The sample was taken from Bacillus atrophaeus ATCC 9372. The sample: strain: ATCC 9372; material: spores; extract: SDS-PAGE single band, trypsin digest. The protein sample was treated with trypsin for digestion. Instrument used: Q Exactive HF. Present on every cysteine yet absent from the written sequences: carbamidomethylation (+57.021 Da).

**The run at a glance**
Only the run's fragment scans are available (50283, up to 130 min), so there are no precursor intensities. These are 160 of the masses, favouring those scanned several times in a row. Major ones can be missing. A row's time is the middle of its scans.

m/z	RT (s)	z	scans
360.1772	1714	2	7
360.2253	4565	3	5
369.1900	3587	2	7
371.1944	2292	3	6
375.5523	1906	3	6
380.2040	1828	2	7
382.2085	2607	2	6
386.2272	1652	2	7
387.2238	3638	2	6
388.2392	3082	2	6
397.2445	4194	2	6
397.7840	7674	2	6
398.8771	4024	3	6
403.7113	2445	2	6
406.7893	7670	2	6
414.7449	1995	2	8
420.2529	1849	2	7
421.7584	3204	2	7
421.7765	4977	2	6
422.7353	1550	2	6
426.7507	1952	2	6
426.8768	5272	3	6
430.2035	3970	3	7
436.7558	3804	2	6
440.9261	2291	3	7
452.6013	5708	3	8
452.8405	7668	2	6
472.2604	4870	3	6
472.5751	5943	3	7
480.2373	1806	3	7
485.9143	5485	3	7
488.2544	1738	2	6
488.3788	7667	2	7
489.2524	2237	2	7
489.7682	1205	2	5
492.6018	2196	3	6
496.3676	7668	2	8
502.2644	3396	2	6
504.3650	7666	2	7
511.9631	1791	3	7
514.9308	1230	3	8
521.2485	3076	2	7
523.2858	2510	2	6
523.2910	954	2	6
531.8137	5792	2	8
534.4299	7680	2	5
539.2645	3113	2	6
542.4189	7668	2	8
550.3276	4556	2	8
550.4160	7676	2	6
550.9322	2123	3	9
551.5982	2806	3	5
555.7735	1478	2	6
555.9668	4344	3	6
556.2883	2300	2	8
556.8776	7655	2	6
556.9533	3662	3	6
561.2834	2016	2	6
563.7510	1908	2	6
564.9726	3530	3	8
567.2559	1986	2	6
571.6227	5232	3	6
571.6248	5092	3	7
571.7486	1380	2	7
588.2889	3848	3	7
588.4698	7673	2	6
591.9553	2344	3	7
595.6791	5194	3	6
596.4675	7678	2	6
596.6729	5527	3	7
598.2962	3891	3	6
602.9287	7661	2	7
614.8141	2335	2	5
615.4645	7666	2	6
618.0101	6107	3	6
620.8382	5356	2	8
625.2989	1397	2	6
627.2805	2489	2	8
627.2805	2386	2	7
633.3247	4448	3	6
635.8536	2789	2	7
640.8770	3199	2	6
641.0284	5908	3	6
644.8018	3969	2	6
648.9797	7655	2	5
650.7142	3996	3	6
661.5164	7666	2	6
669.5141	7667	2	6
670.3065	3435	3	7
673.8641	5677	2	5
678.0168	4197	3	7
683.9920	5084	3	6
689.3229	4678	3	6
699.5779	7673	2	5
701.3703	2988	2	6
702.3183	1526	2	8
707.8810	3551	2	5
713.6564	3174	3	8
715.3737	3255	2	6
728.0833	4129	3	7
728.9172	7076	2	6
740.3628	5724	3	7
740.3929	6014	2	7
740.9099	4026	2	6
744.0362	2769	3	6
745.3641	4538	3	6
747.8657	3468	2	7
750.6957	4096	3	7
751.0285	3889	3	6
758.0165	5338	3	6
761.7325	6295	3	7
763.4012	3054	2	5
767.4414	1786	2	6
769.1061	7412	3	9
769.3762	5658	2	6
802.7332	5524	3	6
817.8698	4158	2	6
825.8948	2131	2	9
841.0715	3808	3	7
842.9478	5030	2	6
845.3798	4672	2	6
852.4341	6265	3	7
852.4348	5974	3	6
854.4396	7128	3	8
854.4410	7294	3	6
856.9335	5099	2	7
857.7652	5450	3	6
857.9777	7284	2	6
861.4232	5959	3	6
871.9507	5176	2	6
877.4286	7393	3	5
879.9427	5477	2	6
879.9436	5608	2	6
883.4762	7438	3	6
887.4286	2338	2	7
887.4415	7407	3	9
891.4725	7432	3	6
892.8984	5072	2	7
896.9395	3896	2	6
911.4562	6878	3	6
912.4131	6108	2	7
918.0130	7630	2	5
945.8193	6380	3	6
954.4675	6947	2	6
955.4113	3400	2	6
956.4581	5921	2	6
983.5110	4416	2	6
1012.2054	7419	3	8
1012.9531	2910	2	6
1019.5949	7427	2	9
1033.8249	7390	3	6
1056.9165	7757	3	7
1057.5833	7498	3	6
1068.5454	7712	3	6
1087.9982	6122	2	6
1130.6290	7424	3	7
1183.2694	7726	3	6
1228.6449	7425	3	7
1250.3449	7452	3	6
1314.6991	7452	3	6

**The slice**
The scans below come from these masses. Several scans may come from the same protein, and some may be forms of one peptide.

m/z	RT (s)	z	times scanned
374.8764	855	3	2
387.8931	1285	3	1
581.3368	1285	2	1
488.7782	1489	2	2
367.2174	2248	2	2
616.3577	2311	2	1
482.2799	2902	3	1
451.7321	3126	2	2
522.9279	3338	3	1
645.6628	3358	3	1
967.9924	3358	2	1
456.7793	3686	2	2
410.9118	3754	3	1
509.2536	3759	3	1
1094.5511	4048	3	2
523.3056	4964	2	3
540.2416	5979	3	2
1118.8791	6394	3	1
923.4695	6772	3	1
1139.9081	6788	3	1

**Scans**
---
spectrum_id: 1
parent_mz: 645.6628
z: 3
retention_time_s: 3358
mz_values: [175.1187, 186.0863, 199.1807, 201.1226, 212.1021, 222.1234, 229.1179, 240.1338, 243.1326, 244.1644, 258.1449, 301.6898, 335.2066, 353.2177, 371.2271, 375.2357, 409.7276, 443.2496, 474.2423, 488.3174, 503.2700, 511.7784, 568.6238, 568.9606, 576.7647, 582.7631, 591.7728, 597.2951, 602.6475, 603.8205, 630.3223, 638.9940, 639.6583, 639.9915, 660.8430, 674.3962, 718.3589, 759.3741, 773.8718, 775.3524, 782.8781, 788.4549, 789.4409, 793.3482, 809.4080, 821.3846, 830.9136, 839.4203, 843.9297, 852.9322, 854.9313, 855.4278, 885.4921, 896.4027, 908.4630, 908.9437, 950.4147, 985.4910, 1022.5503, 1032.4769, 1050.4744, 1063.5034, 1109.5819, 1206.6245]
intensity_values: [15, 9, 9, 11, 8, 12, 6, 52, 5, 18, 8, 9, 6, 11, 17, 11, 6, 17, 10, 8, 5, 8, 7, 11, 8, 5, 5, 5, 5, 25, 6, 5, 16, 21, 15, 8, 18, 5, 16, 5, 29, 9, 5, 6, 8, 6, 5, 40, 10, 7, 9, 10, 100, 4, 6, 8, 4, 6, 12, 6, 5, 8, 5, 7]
Matches:
  EKIEDNPSHPNWIVTR [firm, 99%]
Protein: Transcriptional regulatory protein WalR (BATR1942_18295, A0ABN3ZGA9)
Ion assignments: {"y7": 885.49, "b2-H2O": 240.13, "y14²⁺": 839.42, "y13²⁺": 782.88, "y10²⁺": 603.82, "precursor-NH3³⁺": 639.99, "y12²⁺": 718.36, "y7²⁺": 443.25, "b3": 371.23, "precursor-H2O³⁺": 639.66, "y13-H2O²⁺": 773.87, "y11²⁺": 660.84, "y1": 175.12, "y8": 1022.55, "b3-H2O": 353.22, "y3": 375.24, "int VT": 201.12, "y5": 674.40, "y8²⁺": 511.78, "y4": 488.32, "b2": 258.14, "int NP": 212.10, "y10": 1206.62, "b9-H2O": 1032.48, "y9": 1109.58, "b9": 1050.47, "int IE": 243.13, "y15³⁺": 602.65, "y8-NH3²⁺": 503.27, "b8-NH3": 896.40}

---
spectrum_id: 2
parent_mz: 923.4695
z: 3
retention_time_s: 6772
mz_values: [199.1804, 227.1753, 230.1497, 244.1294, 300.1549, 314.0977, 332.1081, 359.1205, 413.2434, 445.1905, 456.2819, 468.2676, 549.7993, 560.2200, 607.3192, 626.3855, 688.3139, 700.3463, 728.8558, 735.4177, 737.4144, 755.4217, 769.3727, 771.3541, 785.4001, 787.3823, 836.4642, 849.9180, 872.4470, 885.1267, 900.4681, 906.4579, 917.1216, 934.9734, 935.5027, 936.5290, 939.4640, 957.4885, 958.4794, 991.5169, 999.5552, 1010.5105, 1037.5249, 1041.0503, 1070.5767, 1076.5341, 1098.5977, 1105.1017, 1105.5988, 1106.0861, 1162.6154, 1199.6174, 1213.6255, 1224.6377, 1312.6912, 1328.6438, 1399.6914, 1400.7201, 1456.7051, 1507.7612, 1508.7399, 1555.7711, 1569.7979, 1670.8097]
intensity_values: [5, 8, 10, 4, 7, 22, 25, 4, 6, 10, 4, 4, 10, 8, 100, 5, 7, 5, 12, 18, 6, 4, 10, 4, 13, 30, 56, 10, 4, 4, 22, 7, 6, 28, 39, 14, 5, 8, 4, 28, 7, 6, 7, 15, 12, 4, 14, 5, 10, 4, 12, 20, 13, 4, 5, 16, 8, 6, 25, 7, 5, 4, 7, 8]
Matches:
  DSEIDKVIGLELGADDYVTKPFSTR [firm, 99%]
Protein: Transcriptional regulatory protein WalR (BATR1942_18295, A0ABN3ZGA9)
Ion assignments: {"y5": 607.32, "y7": 836.46, "b7": 787.38, "y18²⁺": 991.52, "y17²⁺": 934.97, "y13": 1456.71, "b3": 332.11, "b3-H2O": 314.10, "b8": 900.47, "b11": 1199.62, "y6": 735.42, "y11": 1328.64, "y19²⁺": 1041.05, "y9": 1098.60, "y14²⁺": 785.40, "y10": 1213.63, "y13²⁺": 728.86, "y21²⁺": 1162.62, "b10": 1070.58, "y20²⁺ 13C": 1105.60, "y15²⁺": 849.92, "int TK": 230.15, "y9²⁺": 549.80, "b4": 445.19, "b7-H2O": 769.37, "b16": 1670.81, "b9": 957.49, "b5": 560.22, "y12": 1399.69, "y16²⁺": 906.46, "y14": 1569.80, "int GLE": 300.15, "b6": 688.31, "b12": 1312.69, "y20²⁺": 1105.10, "y12²⁺": 700.35, "y8²⁺": 468.27, "int DK": 244.13, "int GADD": 359.12, "y24³⁺": 885.13, "b15": 1555.77, "int IDKV": 456.28}

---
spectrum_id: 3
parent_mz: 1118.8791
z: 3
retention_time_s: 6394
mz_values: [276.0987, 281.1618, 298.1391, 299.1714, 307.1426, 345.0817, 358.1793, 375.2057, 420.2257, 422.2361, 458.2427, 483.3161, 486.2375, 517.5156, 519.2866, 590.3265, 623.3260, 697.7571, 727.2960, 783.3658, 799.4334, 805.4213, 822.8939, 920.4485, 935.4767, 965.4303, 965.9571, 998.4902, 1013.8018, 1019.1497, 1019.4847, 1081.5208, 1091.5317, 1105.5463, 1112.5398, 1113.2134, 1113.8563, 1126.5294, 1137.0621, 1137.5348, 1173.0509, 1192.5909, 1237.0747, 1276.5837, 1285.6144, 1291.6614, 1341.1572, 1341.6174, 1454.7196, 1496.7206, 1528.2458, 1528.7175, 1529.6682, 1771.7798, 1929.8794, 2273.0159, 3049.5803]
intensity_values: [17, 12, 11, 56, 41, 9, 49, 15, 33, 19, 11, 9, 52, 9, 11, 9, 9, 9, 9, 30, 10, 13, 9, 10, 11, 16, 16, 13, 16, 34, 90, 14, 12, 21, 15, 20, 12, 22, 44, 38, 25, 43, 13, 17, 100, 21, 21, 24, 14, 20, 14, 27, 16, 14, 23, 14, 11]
Matches: no peptide assigned

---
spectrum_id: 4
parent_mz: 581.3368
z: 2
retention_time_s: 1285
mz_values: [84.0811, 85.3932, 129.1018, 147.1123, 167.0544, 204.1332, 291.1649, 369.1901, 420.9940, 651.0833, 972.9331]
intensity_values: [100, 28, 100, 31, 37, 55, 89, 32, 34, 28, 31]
Matches:
  KGDKVMVISGK [good, 90%]
Protein: Large ribosomal subunit protein uL24 (rplX, A0ABM5M3N0)
Ion assignments: {"imm(K-NH3)": 84.08, "y1-H2O": 129.10, "y3": 291.16, "y2": 204.13, "y1": 147.11}

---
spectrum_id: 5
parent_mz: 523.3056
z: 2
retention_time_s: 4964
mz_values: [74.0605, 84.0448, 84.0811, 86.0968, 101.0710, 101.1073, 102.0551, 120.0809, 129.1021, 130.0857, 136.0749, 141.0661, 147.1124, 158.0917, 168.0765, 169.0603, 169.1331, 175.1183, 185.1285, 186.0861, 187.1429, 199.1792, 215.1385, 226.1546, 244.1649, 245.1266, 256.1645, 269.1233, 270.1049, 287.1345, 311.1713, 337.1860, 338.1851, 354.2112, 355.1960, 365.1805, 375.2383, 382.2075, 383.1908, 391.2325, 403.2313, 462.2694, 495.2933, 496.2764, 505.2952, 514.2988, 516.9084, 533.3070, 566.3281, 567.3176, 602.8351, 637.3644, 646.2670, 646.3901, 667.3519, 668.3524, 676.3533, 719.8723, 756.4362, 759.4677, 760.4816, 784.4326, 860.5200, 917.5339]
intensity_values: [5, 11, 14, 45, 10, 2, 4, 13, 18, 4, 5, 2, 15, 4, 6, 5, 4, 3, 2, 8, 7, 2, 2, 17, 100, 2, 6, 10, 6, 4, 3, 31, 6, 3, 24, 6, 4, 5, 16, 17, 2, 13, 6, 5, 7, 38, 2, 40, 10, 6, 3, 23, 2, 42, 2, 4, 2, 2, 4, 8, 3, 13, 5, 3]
Matches:
  QGTILAAFPK [firm, 99%]
Protein: Large ribosomal subunit protein uL24 (rplX, A0ABM5M3N0)
Ion assignments: {"y2": 244.16, "imm(L/I)": 86.10, "y6": 646.39, "y5": 533.31, "precursor-H2O²⁺": 514.30, "b7-H2O": 637.36, "y1-H2O": 129.10, "y2-H2O": 226.15, "y3": 391.23, "b4-NH3": 383.19, "y1": 147.11, "imm(K-NH3)": 84.08, "b8-H2O": 784.43, "y4": 462.27, "imm(F)": 120.08, "imm(Q-NH3)": 84.04, "b6-H2O": 566.33, "a1": 101.07, "b3-H2O": 269.12, "b2": 186.09, "y7": 759.47, "int TI-CO": 187.14, "b2-H2O": 168.08, "b6-NH3": 567.32, "b5-H2O": 495.29, "b3-NH3": 270.10, "int LAA": 256.16, "b4-H2O": 382.21, "imm(T)": 74.06, "b2-NH3": 169.06, "y8": 860.52, "b5-NH3": 496.28, "b3": 287.13, "y1-NH3": 130.09, "a2": 158.09, "y9": 917.53, "int FP": 245.13, "imm(K)": 101.11, "int TI": 215.14, "int LAAF": 403.23, "int LA": 185.13}

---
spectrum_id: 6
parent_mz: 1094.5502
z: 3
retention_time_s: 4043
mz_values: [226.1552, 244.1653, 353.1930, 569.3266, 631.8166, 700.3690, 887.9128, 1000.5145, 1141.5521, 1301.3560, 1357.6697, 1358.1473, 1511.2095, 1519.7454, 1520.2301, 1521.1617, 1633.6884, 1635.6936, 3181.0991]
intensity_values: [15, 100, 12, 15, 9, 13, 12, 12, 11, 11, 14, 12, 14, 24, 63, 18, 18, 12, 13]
Matches:
  HSKPTQANPQGGISNQEASIHVSNVMPLDPK [tentative, 60%]
Protein: Large ribosomal subunit protein uL24 (rplX, A0ABM5M3N0), if the peptide is right
Ion assignments: {"y2": 244.17, "b29²⁺": 1519.75, "y5": 569.33, "y2-H2O": 226.16, "b29-NH3²⁺": 1511.21, "y26-NH3²⁺": 1357.67, "y6": 700.37, "b17²⁺": 887.91, "y9": 1000.51, "b3": 353.19, "b22²⁺": 1141.55}

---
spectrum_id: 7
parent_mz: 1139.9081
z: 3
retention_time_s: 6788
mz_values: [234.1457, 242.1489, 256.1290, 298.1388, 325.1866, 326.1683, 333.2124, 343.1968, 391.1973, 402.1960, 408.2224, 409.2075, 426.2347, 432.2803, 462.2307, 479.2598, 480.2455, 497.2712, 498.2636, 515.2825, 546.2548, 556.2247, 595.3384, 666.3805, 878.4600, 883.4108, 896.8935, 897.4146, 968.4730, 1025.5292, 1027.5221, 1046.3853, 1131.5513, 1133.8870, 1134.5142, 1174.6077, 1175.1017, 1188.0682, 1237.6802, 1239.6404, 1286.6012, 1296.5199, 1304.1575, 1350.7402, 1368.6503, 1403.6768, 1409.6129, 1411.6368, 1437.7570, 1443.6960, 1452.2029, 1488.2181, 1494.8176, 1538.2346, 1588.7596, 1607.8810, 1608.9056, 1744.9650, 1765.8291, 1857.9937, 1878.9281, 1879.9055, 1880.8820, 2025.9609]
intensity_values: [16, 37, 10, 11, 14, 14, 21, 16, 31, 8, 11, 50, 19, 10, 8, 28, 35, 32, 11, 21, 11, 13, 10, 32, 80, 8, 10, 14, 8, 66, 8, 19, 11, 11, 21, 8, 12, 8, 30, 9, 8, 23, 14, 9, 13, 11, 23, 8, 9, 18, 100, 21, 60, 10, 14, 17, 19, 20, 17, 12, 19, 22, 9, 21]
Matches:
  QLTTAPAEEESSSNDIHIGSLVIFPDAYVVSK [firm, 99%]
Protein: Transcriptional regulatory protein WalR (BATR1942_18295, A0ABN3ZGA9)
Ion assignments: {"y27²⁺": 1452.20, "y8": 878.46, "y9": 1025.53, "y14": 1494.82, "b2": 242.15, "b5-H2O": 497.27, "y6": 666.38, "y11": 1237.68, "int DIHI": 479.26, "y3": 333.21, "b5": 515.28, "y16": 1744.97, "b4-H2O": 426.23, "y27-NH3²⁺": 1443.70, "y15": 1607.88, "y2": 234.15, "b3": 343.20, "y30²⁺": 1588.76, "b3-NH3": 326.17, "b3-H2O": 325.19, "int PAEEE": 556.22, "y22²⁺ 13C": 1175.10, "b22-H2O²⁺": 1131.55, "int PDAYV": 546.25, "y26²⁺": 1403.68, "int PAE": 298.14, "precursor-H2O³⁺": 1133.89, "y5": 595.34, "b17-H2O²⁺": 896.89, "y4": 432.28, "y22²⁺": 1174.61}

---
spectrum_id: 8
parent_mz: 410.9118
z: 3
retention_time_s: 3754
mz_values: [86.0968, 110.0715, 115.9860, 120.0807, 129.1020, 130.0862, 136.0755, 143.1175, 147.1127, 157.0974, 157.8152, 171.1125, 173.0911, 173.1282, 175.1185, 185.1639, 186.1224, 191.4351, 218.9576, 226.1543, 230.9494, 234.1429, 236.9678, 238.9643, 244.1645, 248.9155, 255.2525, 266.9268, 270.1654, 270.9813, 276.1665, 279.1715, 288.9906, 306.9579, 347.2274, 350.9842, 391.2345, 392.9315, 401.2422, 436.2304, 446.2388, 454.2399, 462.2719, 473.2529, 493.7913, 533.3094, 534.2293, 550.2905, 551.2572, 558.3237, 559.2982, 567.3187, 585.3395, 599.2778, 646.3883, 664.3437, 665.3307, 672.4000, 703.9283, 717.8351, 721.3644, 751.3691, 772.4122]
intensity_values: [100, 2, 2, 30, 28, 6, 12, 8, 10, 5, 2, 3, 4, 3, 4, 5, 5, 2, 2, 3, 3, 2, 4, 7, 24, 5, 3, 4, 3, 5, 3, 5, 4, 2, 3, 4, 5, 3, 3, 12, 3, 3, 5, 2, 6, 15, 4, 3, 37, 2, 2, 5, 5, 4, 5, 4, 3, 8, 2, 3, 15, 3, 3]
Against scan 5, the neutral mass is about 185.12 Da heavier. The peaks in common include that scan's y1, y2, y3, y4, y5 and y6.
Matches:
  GKQGTILAAFPK [firm, 99%]
Protein: Large ribosomal subunit protein uL24 (rplX, A0ABM5M3N0)
Ion assignments: {"imm(L/I)": 86.10, "imm(F)": 120.08, "y1-H2O": 129.10, "y2": 244.16, "y5": 533.31, "y1": 147.11, "y1-NH3": 130.09, "b6-H2O": 567.32, "y6": 646.39, "y3": 391.23, "b2": 186.12, "b6": 585.34, "y4": 462.27, "y2-H2O": 226.15, "b5-H2O": 454.24}

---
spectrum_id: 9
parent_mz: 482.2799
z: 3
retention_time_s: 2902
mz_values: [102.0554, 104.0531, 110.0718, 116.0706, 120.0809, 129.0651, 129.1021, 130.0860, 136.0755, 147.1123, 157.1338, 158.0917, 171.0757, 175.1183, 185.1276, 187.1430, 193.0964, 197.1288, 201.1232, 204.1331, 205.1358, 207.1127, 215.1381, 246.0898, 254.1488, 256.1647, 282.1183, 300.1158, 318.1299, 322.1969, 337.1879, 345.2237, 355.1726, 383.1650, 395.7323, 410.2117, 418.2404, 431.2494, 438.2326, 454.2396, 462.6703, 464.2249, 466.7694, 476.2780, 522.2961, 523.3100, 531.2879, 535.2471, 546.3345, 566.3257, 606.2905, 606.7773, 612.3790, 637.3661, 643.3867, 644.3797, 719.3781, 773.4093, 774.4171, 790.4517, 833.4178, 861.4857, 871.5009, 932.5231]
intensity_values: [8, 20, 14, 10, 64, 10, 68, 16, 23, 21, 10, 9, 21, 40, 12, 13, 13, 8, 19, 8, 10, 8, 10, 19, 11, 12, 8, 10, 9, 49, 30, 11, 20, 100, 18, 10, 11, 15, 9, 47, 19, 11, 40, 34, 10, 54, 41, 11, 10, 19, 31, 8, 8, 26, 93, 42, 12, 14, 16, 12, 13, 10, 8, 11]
Relative to scan 5, this peptide measures about 399.22 Da heavier. Moved by the same mass: scan 5's y1 to 546.33 (y4 here), y2 to 643.39 (y5 here), y3 to 790.45 (y6 here), y4 to 861.49 (y7 here), y5 to 932.52 (y8 here).
Matches:
  QGTILAAFPKKDR [firm, 99%]
Protein: Large ribosomal subunit protein uL24 (rplX, A0ABM5M3N0)
Ion assignments: {"y5": 643.39, "imm(F)": 120.08, "y9²⁺": 523.31, "y5²⁺": 322.20, "y8²⁺": 466.77, "y1": 175.12, "precursor-H2O³⁺": 476.28, "b7-H2O": 637.37, "b6-H2O": 566.33, "y6²⁺": 395.73, "y7²⁺": 431.25, "int LAA": 256.16, "y6": 790.45, "y3": 418.24, "y8": 932.52, "y4": 546.33, "y7": 861.49, "a2": 158.09}

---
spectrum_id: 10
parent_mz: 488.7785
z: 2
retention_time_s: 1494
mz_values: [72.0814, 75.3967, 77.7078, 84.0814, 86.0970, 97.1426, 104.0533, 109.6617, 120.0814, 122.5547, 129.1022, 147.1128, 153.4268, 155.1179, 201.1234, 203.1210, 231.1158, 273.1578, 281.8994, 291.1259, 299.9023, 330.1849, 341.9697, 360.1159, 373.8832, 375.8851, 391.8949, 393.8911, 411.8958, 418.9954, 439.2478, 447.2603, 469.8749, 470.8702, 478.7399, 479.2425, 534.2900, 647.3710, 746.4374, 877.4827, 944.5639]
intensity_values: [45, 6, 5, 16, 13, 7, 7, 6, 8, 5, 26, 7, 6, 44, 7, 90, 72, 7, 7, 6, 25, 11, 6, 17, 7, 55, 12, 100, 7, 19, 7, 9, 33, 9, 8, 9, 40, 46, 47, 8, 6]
Matches:
  VMVISGKDK [firm, 99%]
Protein: Large ribosomal subunit protein uL24 (rplX, A0ABM5M3N0)
Ion assignments: {"a2": 203.12, "b2": 231.12, "y7": 746.44, "y6": 647.37, "imm(V)": 72.08, "y5": 534.29, "y1-H2O": 129.10, "imm(K-NH3)": 84.08, "imm(L/I)": 86.10, "b3": 330.18, "y4": 447.26, "y8": 877.48, "int IS": 201.12, "imm(M)": 104.05, "y8²⁺": 439.25, "int SGK": 273.16, "y1": 147.11}

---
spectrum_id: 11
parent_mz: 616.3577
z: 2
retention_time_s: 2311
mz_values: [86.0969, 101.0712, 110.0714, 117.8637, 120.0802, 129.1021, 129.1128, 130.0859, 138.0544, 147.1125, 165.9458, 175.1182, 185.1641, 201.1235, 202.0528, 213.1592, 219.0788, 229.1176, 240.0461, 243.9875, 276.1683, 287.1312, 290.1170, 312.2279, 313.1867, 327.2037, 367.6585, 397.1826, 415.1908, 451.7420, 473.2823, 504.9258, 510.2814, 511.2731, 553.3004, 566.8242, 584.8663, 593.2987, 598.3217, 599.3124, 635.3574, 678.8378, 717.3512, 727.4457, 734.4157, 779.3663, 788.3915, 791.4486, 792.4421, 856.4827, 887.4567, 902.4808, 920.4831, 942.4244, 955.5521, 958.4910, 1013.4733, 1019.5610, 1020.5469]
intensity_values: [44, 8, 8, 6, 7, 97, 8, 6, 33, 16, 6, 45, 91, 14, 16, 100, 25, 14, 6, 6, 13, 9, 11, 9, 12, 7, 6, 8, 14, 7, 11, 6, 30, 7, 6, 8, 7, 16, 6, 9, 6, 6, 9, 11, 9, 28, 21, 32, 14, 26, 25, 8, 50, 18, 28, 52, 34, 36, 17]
Matches:
  VLVEGVNM[Oxidation]VKK [firm, 99%]
Protein: Large ribosomal subunit protein uL24 (rplX, A0ABM5M3N0)
Ion assignments: {"b2": 213.16, "y1-H2O": 129.10, "a2": 185.16, "y8": 920.48, "imm(L/I)": 86.10, "y9": 1019.56, "y7": 791.45, "y9²⁺": 510.28, "y9-CH4SO": 955.55, "y8-CH4SO": 856.48, "y1": 147.11, "y7-CH4SO": 727.45, "b3": 312.23, "y6": 734.42, "y8-H2O": 902.48, "y10²⁺": 566.82, "y8-H2O²⁺": 451.74, "y5": 635.36, "y1-NH3": 130.09}
Looks chimeric with: FKAVAEDVAQR (2+), giving y1 175.12, b2 276.17, y4 473.28, y6 717.35, y7 788.39, y8 887.46, y9 958.49

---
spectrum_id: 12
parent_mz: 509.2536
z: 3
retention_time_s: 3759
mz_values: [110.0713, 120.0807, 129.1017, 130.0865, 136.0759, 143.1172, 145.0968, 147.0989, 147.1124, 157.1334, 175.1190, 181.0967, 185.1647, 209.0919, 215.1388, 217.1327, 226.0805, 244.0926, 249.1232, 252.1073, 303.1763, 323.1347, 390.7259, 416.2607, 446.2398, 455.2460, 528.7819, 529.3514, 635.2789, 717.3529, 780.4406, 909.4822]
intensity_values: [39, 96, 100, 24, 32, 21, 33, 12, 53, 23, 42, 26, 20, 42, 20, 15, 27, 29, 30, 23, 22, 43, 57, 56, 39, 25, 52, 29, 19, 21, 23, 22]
Matches:
  EPNEFEGGHILGAR [firm, 99%]
Protein: Sulfur transferase (BATR1942_10585, A0ABM5LZA4)
Ion assignments: {"imm(F)": 120.08, "y8²⁺": 390.73, "y4": 416.26, "y10²⁺": 528.78, "b3-H2O": 323.13, "b2-H2O": 209.09, "y1": 175.12, "imm(H)": 110.07, "y9-H2O²⁺": 446.24, "int NE": 244.09, "y5": 529.35, "int NE-H2O": 226.08, "y9²⁺": 455.25, "y8": 780.44, "int GGH": 252.11, "y9": 909.48, "y3": 303.18}

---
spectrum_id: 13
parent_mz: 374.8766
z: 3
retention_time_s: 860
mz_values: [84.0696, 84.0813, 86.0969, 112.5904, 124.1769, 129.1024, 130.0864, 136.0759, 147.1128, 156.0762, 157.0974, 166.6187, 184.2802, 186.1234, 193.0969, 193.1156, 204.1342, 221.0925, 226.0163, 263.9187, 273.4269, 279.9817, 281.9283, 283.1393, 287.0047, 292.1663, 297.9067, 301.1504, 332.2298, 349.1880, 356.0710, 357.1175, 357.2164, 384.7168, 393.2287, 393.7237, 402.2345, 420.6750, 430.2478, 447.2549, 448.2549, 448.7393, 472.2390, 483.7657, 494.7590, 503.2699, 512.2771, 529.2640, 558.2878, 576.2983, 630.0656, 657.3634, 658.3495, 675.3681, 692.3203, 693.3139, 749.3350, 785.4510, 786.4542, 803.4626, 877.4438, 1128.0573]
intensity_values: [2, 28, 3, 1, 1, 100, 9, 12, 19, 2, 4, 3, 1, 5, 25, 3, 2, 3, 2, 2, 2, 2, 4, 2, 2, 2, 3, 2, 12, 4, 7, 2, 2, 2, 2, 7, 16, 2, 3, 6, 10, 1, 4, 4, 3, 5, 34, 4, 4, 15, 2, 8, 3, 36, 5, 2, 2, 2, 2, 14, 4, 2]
Matches:
  VGYKVEDGKK [firm, 99%]
Protein: Large ribosomal subunit protein uL24 (rplX, A0ABM5M3N0)
Ion assignments: {"a2": 129.10, "y6": 675.37, "y9²⁺": 512.28, "imm(K-NH3)": 84.08, "int GY-CO": 193.10, "y1": 147.11, "y7²⁺": 402.23, "y5": 576.30, "y7": 803.46, "imm(Y)": 136.08, "y3": 332.23, "b4": 448.25, "y1-NH3": 130.09, "y6-H2O": 657.36, "y7-NH3²⁺": 393.72, "y4": 447.25, "y9-H2O²⁺": 503.27, "int GK": 186.12, "y8²⁺": 483.77, "b2": 157.10, "int GYK": 349.19, "y5-H2O": 558.29, "int KVED": 472.24, "y3²⁺": 166.62, "int GY": 221.09, "b4-H2O": 430.25, "b6-H2O": 658.35, "int DGK": 301.15, "a3": 292.17, "y7-H2O²⁺": 393.23, "int KVE": 357.22, "y7-H2O": 785.45}

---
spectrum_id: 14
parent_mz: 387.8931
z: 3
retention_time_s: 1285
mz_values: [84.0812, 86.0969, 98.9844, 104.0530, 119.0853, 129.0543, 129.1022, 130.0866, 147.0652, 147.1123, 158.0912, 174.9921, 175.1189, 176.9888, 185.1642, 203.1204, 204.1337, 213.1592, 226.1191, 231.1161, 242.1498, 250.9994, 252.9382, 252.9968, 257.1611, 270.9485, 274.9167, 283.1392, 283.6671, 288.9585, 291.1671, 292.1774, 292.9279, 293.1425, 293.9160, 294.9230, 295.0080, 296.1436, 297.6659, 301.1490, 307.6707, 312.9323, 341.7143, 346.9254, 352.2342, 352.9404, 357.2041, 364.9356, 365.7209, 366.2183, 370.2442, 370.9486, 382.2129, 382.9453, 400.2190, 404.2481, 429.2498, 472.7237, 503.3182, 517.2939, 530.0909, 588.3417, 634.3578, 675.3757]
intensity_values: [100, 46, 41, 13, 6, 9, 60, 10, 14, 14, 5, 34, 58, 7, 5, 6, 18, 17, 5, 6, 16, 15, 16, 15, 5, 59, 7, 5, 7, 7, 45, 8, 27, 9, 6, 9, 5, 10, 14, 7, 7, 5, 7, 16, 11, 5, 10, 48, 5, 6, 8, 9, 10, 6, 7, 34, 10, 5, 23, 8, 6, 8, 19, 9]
The same neutral mass as scan 4, in a different charge state and at about the same time. Shared peaks include scan 4's y1, y2 and y3.
Matches:
  KGDKVMVISGK [firm, 99%]
Protein: Large ribosomal subunit protein uL24 (rplX, A0ABM5M3N0)
Ion assignments: {"imm(K-NH3)": 84.08, "y1-H2O": 129.10, "imm(L/I)": 86.10, "y3": 291.17, "y4": 404.25, "y5": 503.32, "y6": 634.36, "y2": 204.13, "y1": 147.11, "imm(M)": 104.05, "precursor-NH3³⁺": 382.21, "b4": 429.25, "y1-NH3": 130.09, "y10²⁺": 517.29, "b3": 301.15, "int GDKV": 400.22, "b3-H2O": 283.14}

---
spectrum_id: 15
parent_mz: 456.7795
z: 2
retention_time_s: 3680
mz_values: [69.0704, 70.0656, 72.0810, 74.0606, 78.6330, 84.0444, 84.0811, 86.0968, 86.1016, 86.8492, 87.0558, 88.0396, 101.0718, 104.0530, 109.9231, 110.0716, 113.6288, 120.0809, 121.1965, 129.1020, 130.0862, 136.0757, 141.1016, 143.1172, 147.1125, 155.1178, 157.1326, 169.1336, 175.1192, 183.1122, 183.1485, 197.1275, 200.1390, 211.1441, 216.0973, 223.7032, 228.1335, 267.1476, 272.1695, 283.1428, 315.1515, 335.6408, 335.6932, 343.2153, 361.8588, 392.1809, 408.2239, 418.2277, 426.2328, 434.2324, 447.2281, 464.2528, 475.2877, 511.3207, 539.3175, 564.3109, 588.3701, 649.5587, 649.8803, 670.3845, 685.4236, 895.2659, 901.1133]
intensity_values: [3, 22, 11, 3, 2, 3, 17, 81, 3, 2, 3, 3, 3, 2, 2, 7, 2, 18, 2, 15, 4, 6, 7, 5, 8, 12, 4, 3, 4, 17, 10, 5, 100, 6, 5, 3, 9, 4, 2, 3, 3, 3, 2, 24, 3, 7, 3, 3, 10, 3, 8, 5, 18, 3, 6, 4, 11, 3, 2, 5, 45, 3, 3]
Matches:
  NIPLSQLK [good, 95%]
Protein: Sulfur transferase (BATR1942_10585, A0ABM5LZA4)
Ion assignments: {"a2": 200.14, "imm(L/I)": 86.10, "y6": 685.42, "y6²⁺": 343.22, "imm(P)": 70.07, "y4": 475.29, "imm(K-NH3)": 84.08, "y1-H2O": 129.10, "y5": 588.37, "int PLSQ": 426.23, "int IP-CO": 183.15, "b2": 228.13, "y1": 147.11, "int IP": 211.14, "int PLSQL": 539.32, "int SQ": 216.10, "y1-NH3": 130.09, "imm(Q-NH3)": 84.04, "a1": 87.06, "imm(Q)": 101.07}

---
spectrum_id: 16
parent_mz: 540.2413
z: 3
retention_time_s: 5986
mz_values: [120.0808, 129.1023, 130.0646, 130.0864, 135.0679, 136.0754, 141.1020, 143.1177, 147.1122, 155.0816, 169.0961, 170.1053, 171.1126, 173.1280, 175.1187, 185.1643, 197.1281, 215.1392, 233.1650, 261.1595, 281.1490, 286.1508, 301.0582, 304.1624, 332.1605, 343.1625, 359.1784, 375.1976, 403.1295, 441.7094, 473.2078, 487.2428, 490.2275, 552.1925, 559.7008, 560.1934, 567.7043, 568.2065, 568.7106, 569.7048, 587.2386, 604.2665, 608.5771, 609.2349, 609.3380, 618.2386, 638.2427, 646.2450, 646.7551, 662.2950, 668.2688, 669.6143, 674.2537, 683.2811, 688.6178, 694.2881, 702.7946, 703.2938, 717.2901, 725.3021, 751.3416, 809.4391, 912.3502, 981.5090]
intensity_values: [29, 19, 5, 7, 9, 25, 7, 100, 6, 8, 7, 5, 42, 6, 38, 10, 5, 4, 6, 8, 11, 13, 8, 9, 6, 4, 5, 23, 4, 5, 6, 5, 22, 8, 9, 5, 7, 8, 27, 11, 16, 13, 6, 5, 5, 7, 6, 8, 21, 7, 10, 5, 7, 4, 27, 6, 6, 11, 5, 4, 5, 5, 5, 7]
Matches: unassigned

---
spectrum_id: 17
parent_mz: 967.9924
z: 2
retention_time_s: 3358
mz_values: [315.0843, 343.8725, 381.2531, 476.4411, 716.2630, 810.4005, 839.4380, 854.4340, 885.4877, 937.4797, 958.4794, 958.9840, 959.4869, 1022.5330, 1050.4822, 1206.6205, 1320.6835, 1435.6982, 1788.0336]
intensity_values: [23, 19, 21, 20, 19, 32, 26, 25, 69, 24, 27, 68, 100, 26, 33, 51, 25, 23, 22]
The same neutral mass as scan 1, in a different charge state and at about the same time. Shared peaks include scan 1's b9, y7, y8 and y10.
Matches:
  EKIEDNPSHPNWIVTR [good, 90%]
Protein: Transcriptional regulatory protein WalR (BATR1942_18295, A0ABN3ZGA9)
Ion assignments: {"precursor-NH3²⁺": 959.49, "y7": 885.49, "precursor-H2O²⁺": 958.98, "y10": 1206.62, "b9": 1050.48, "y8": 1022.53, "y11": 1320.68, "y12": 1435.70}

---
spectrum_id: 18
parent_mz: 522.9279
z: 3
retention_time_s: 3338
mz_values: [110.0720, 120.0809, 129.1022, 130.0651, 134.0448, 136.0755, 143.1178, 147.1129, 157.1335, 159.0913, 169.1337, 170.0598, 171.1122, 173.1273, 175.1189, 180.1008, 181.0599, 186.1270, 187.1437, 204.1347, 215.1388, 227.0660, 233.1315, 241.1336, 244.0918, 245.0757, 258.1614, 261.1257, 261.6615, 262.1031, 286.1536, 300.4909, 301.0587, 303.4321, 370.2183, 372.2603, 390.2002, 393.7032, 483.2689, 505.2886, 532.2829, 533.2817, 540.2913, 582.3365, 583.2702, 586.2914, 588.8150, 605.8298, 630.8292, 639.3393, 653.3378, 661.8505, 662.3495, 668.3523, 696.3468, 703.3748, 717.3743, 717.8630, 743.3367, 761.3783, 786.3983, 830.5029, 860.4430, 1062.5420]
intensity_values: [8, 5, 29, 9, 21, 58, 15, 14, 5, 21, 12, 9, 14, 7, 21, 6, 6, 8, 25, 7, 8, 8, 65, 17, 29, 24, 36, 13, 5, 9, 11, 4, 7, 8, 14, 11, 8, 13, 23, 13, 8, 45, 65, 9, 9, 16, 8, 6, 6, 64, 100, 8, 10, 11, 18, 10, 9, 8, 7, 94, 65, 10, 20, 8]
Matches:
  RGVGYYLRNPEQD [firm, 99%]
Protein: Transcriptional regulatory protein WalR (BATR1942_18295, A0ABN3ZGA9)
Ion assignments: {"b11²⁺": 653.34, "b9²⁺": 540.29, "imm(Y)": 136.08, "b5": 533.28, "y2-H2O": 244.09, "y2-NH3": 245.08, "b8²⁺": 483.27, "y1": 134.04, "b6": 696.35, "b4": 370.22, "a5": 505.29, "a6": 668.35, "b12²⁺": 717.37, "y2": 262.10, "b10²⁺": 588.82, "b9-NH3": 1062.54}

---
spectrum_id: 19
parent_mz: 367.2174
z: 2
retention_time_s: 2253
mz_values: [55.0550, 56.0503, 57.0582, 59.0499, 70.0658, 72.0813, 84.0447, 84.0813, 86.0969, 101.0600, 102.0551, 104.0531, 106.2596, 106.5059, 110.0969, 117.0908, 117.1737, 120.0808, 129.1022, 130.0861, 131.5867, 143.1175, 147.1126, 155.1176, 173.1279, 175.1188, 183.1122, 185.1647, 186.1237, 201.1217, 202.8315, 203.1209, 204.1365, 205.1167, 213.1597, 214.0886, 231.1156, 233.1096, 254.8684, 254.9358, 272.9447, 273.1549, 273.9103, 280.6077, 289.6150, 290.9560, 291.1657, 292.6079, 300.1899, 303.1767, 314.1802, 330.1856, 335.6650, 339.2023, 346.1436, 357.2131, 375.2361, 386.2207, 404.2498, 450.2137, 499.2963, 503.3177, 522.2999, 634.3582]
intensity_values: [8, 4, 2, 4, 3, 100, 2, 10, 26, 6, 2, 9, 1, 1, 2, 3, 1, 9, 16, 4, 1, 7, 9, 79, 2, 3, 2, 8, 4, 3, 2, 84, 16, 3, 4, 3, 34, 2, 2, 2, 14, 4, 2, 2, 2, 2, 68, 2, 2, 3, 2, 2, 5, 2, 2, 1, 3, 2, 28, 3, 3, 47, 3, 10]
Compared with scan 10, this peptide measures about 243.12 Da lighter. Shared peaks include scan 10's b2, b3 and y1. Moved by the same mass: that scan's y4 to 204.14 (y2 here), y5 to 291.17 (y3 here), y6 to 404.25 (y4 here), y7 to 503.32 (y5 here), y8 to 634.36 (y6 here).
Matches:
  VMVISGK [firm, 99%]
Protein: Large ribosomal subunit protein uL24 (rplX, A0ABM5M3N0)
Ion assignments: {"imm(V)": 72.08, "a2": 203.12, "y3": 291.17, "y5": 503.32, "b2": 231.12, "y4": 404.25, "imm(L/I)": 86.10, "y1-H2O": 129.10, "y2": 204.14, "imm(K-NH3)": 84.08, "y6": 634.36, "y1": 147.11, "imm(M)": 104.05, "int VI-CO": 185.16, "y2-H2O": 186.12, "y3-H2O": 273.15, "int VI": 213.16, "y1-NH3": 130.09, "int IS": 201.12, "b3": 330.19, "int IS-CO": 173.13, "int IS-H2O": 183.11, "int VIS": 300.19, "int VISG": 357.21}

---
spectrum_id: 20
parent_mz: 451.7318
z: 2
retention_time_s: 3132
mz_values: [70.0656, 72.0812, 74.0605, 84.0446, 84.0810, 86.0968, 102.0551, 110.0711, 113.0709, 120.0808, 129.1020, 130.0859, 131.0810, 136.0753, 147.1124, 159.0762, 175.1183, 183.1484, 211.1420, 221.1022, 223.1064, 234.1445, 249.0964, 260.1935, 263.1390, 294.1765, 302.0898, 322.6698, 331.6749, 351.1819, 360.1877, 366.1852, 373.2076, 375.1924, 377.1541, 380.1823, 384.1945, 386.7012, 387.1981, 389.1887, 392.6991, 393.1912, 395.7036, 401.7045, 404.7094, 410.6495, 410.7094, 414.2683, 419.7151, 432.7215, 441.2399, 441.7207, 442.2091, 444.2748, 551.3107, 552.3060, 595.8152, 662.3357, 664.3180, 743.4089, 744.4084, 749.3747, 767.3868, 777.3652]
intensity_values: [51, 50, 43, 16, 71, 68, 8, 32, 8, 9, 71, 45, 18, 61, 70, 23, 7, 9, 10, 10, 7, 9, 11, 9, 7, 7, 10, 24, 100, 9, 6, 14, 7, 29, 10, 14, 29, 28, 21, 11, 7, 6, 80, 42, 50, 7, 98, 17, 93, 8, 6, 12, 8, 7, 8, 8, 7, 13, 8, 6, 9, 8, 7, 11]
Matches: no reliable match

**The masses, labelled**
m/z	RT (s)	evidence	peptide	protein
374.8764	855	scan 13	VGYKVEDGKK	rplX
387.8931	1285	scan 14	KGDKVMVISGK	rplX
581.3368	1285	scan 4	KGDKVMVISGK	rplX
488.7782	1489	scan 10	VMVISGKDK	rplX
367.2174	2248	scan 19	VMVISGK	rplX
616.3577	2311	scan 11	VLVEGVNM[Oxidation]VKK	rplX
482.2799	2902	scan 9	QGTILAAFPKKDR	rplX
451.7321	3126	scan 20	no label	-
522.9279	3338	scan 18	RGVGYYLRNPEQD	Transcriptional regulatory protein WalR (A0ABN3ZGA9)
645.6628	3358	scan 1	EKIEDNPSHPNWIVTR	Transcriptional regulatory protein WalR (A0ABN3ZGA9)
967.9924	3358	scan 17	EKIEDNPSHPNWIVTR	Transcriptional regulatory protein WalR (A0ABN3ZGA9)
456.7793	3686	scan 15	NIPLSQLK	Sulfur transferase (A0ABM5LZA4)
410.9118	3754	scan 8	GKQGTILAAFPK	rplX
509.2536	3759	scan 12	EPNEFEGGHILGAR	Sulfur transferase (A0ABM5LZA4)
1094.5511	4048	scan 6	HSKPTQANPQGGISNQEASIHVSNVMPLDPK (uncertain)	rplX, if the peptide is right
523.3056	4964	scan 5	QGTILAAFPK	rplX
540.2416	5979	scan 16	no label	-
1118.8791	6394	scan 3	no label	-
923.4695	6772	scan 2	DSEIDKVIGLELGADDYVTKPFSTR	Transcriptional regulatory protein WalR (A0ABN3ZGA9)
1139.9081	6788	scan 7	QLTTAPAEEESSSNDIHIGSLVIFPDAYVVSK	Transcriptional regulatory protein WalR (A0ABN3ZGA9)

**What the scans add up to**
- Scans 1, 2, 7, 17 and 18: 4 peptides of Transcriptional regulatory protein WalR (BATR1942_18295, A0ABN3ZGA9). These scans cover residues 84-108, 121-152 and 208-236 of its 236 residues.
- Scans 4, 5, 8, 9, 10, 11, 13, 14 and 19: 8 peptides of Large ribosomal subunit protein uL24 (rplX, A0ABM5M3N0). These scans cover residues 5-43 and 81-90 of its 103 residues. Scan 6 may belong here too.
- Scans 12 and 15: 2 peptides of Sulfur transferase (BATR1942_10585, A0ABM5LZA4). These scans cover residues 50-71 of its 126 residues.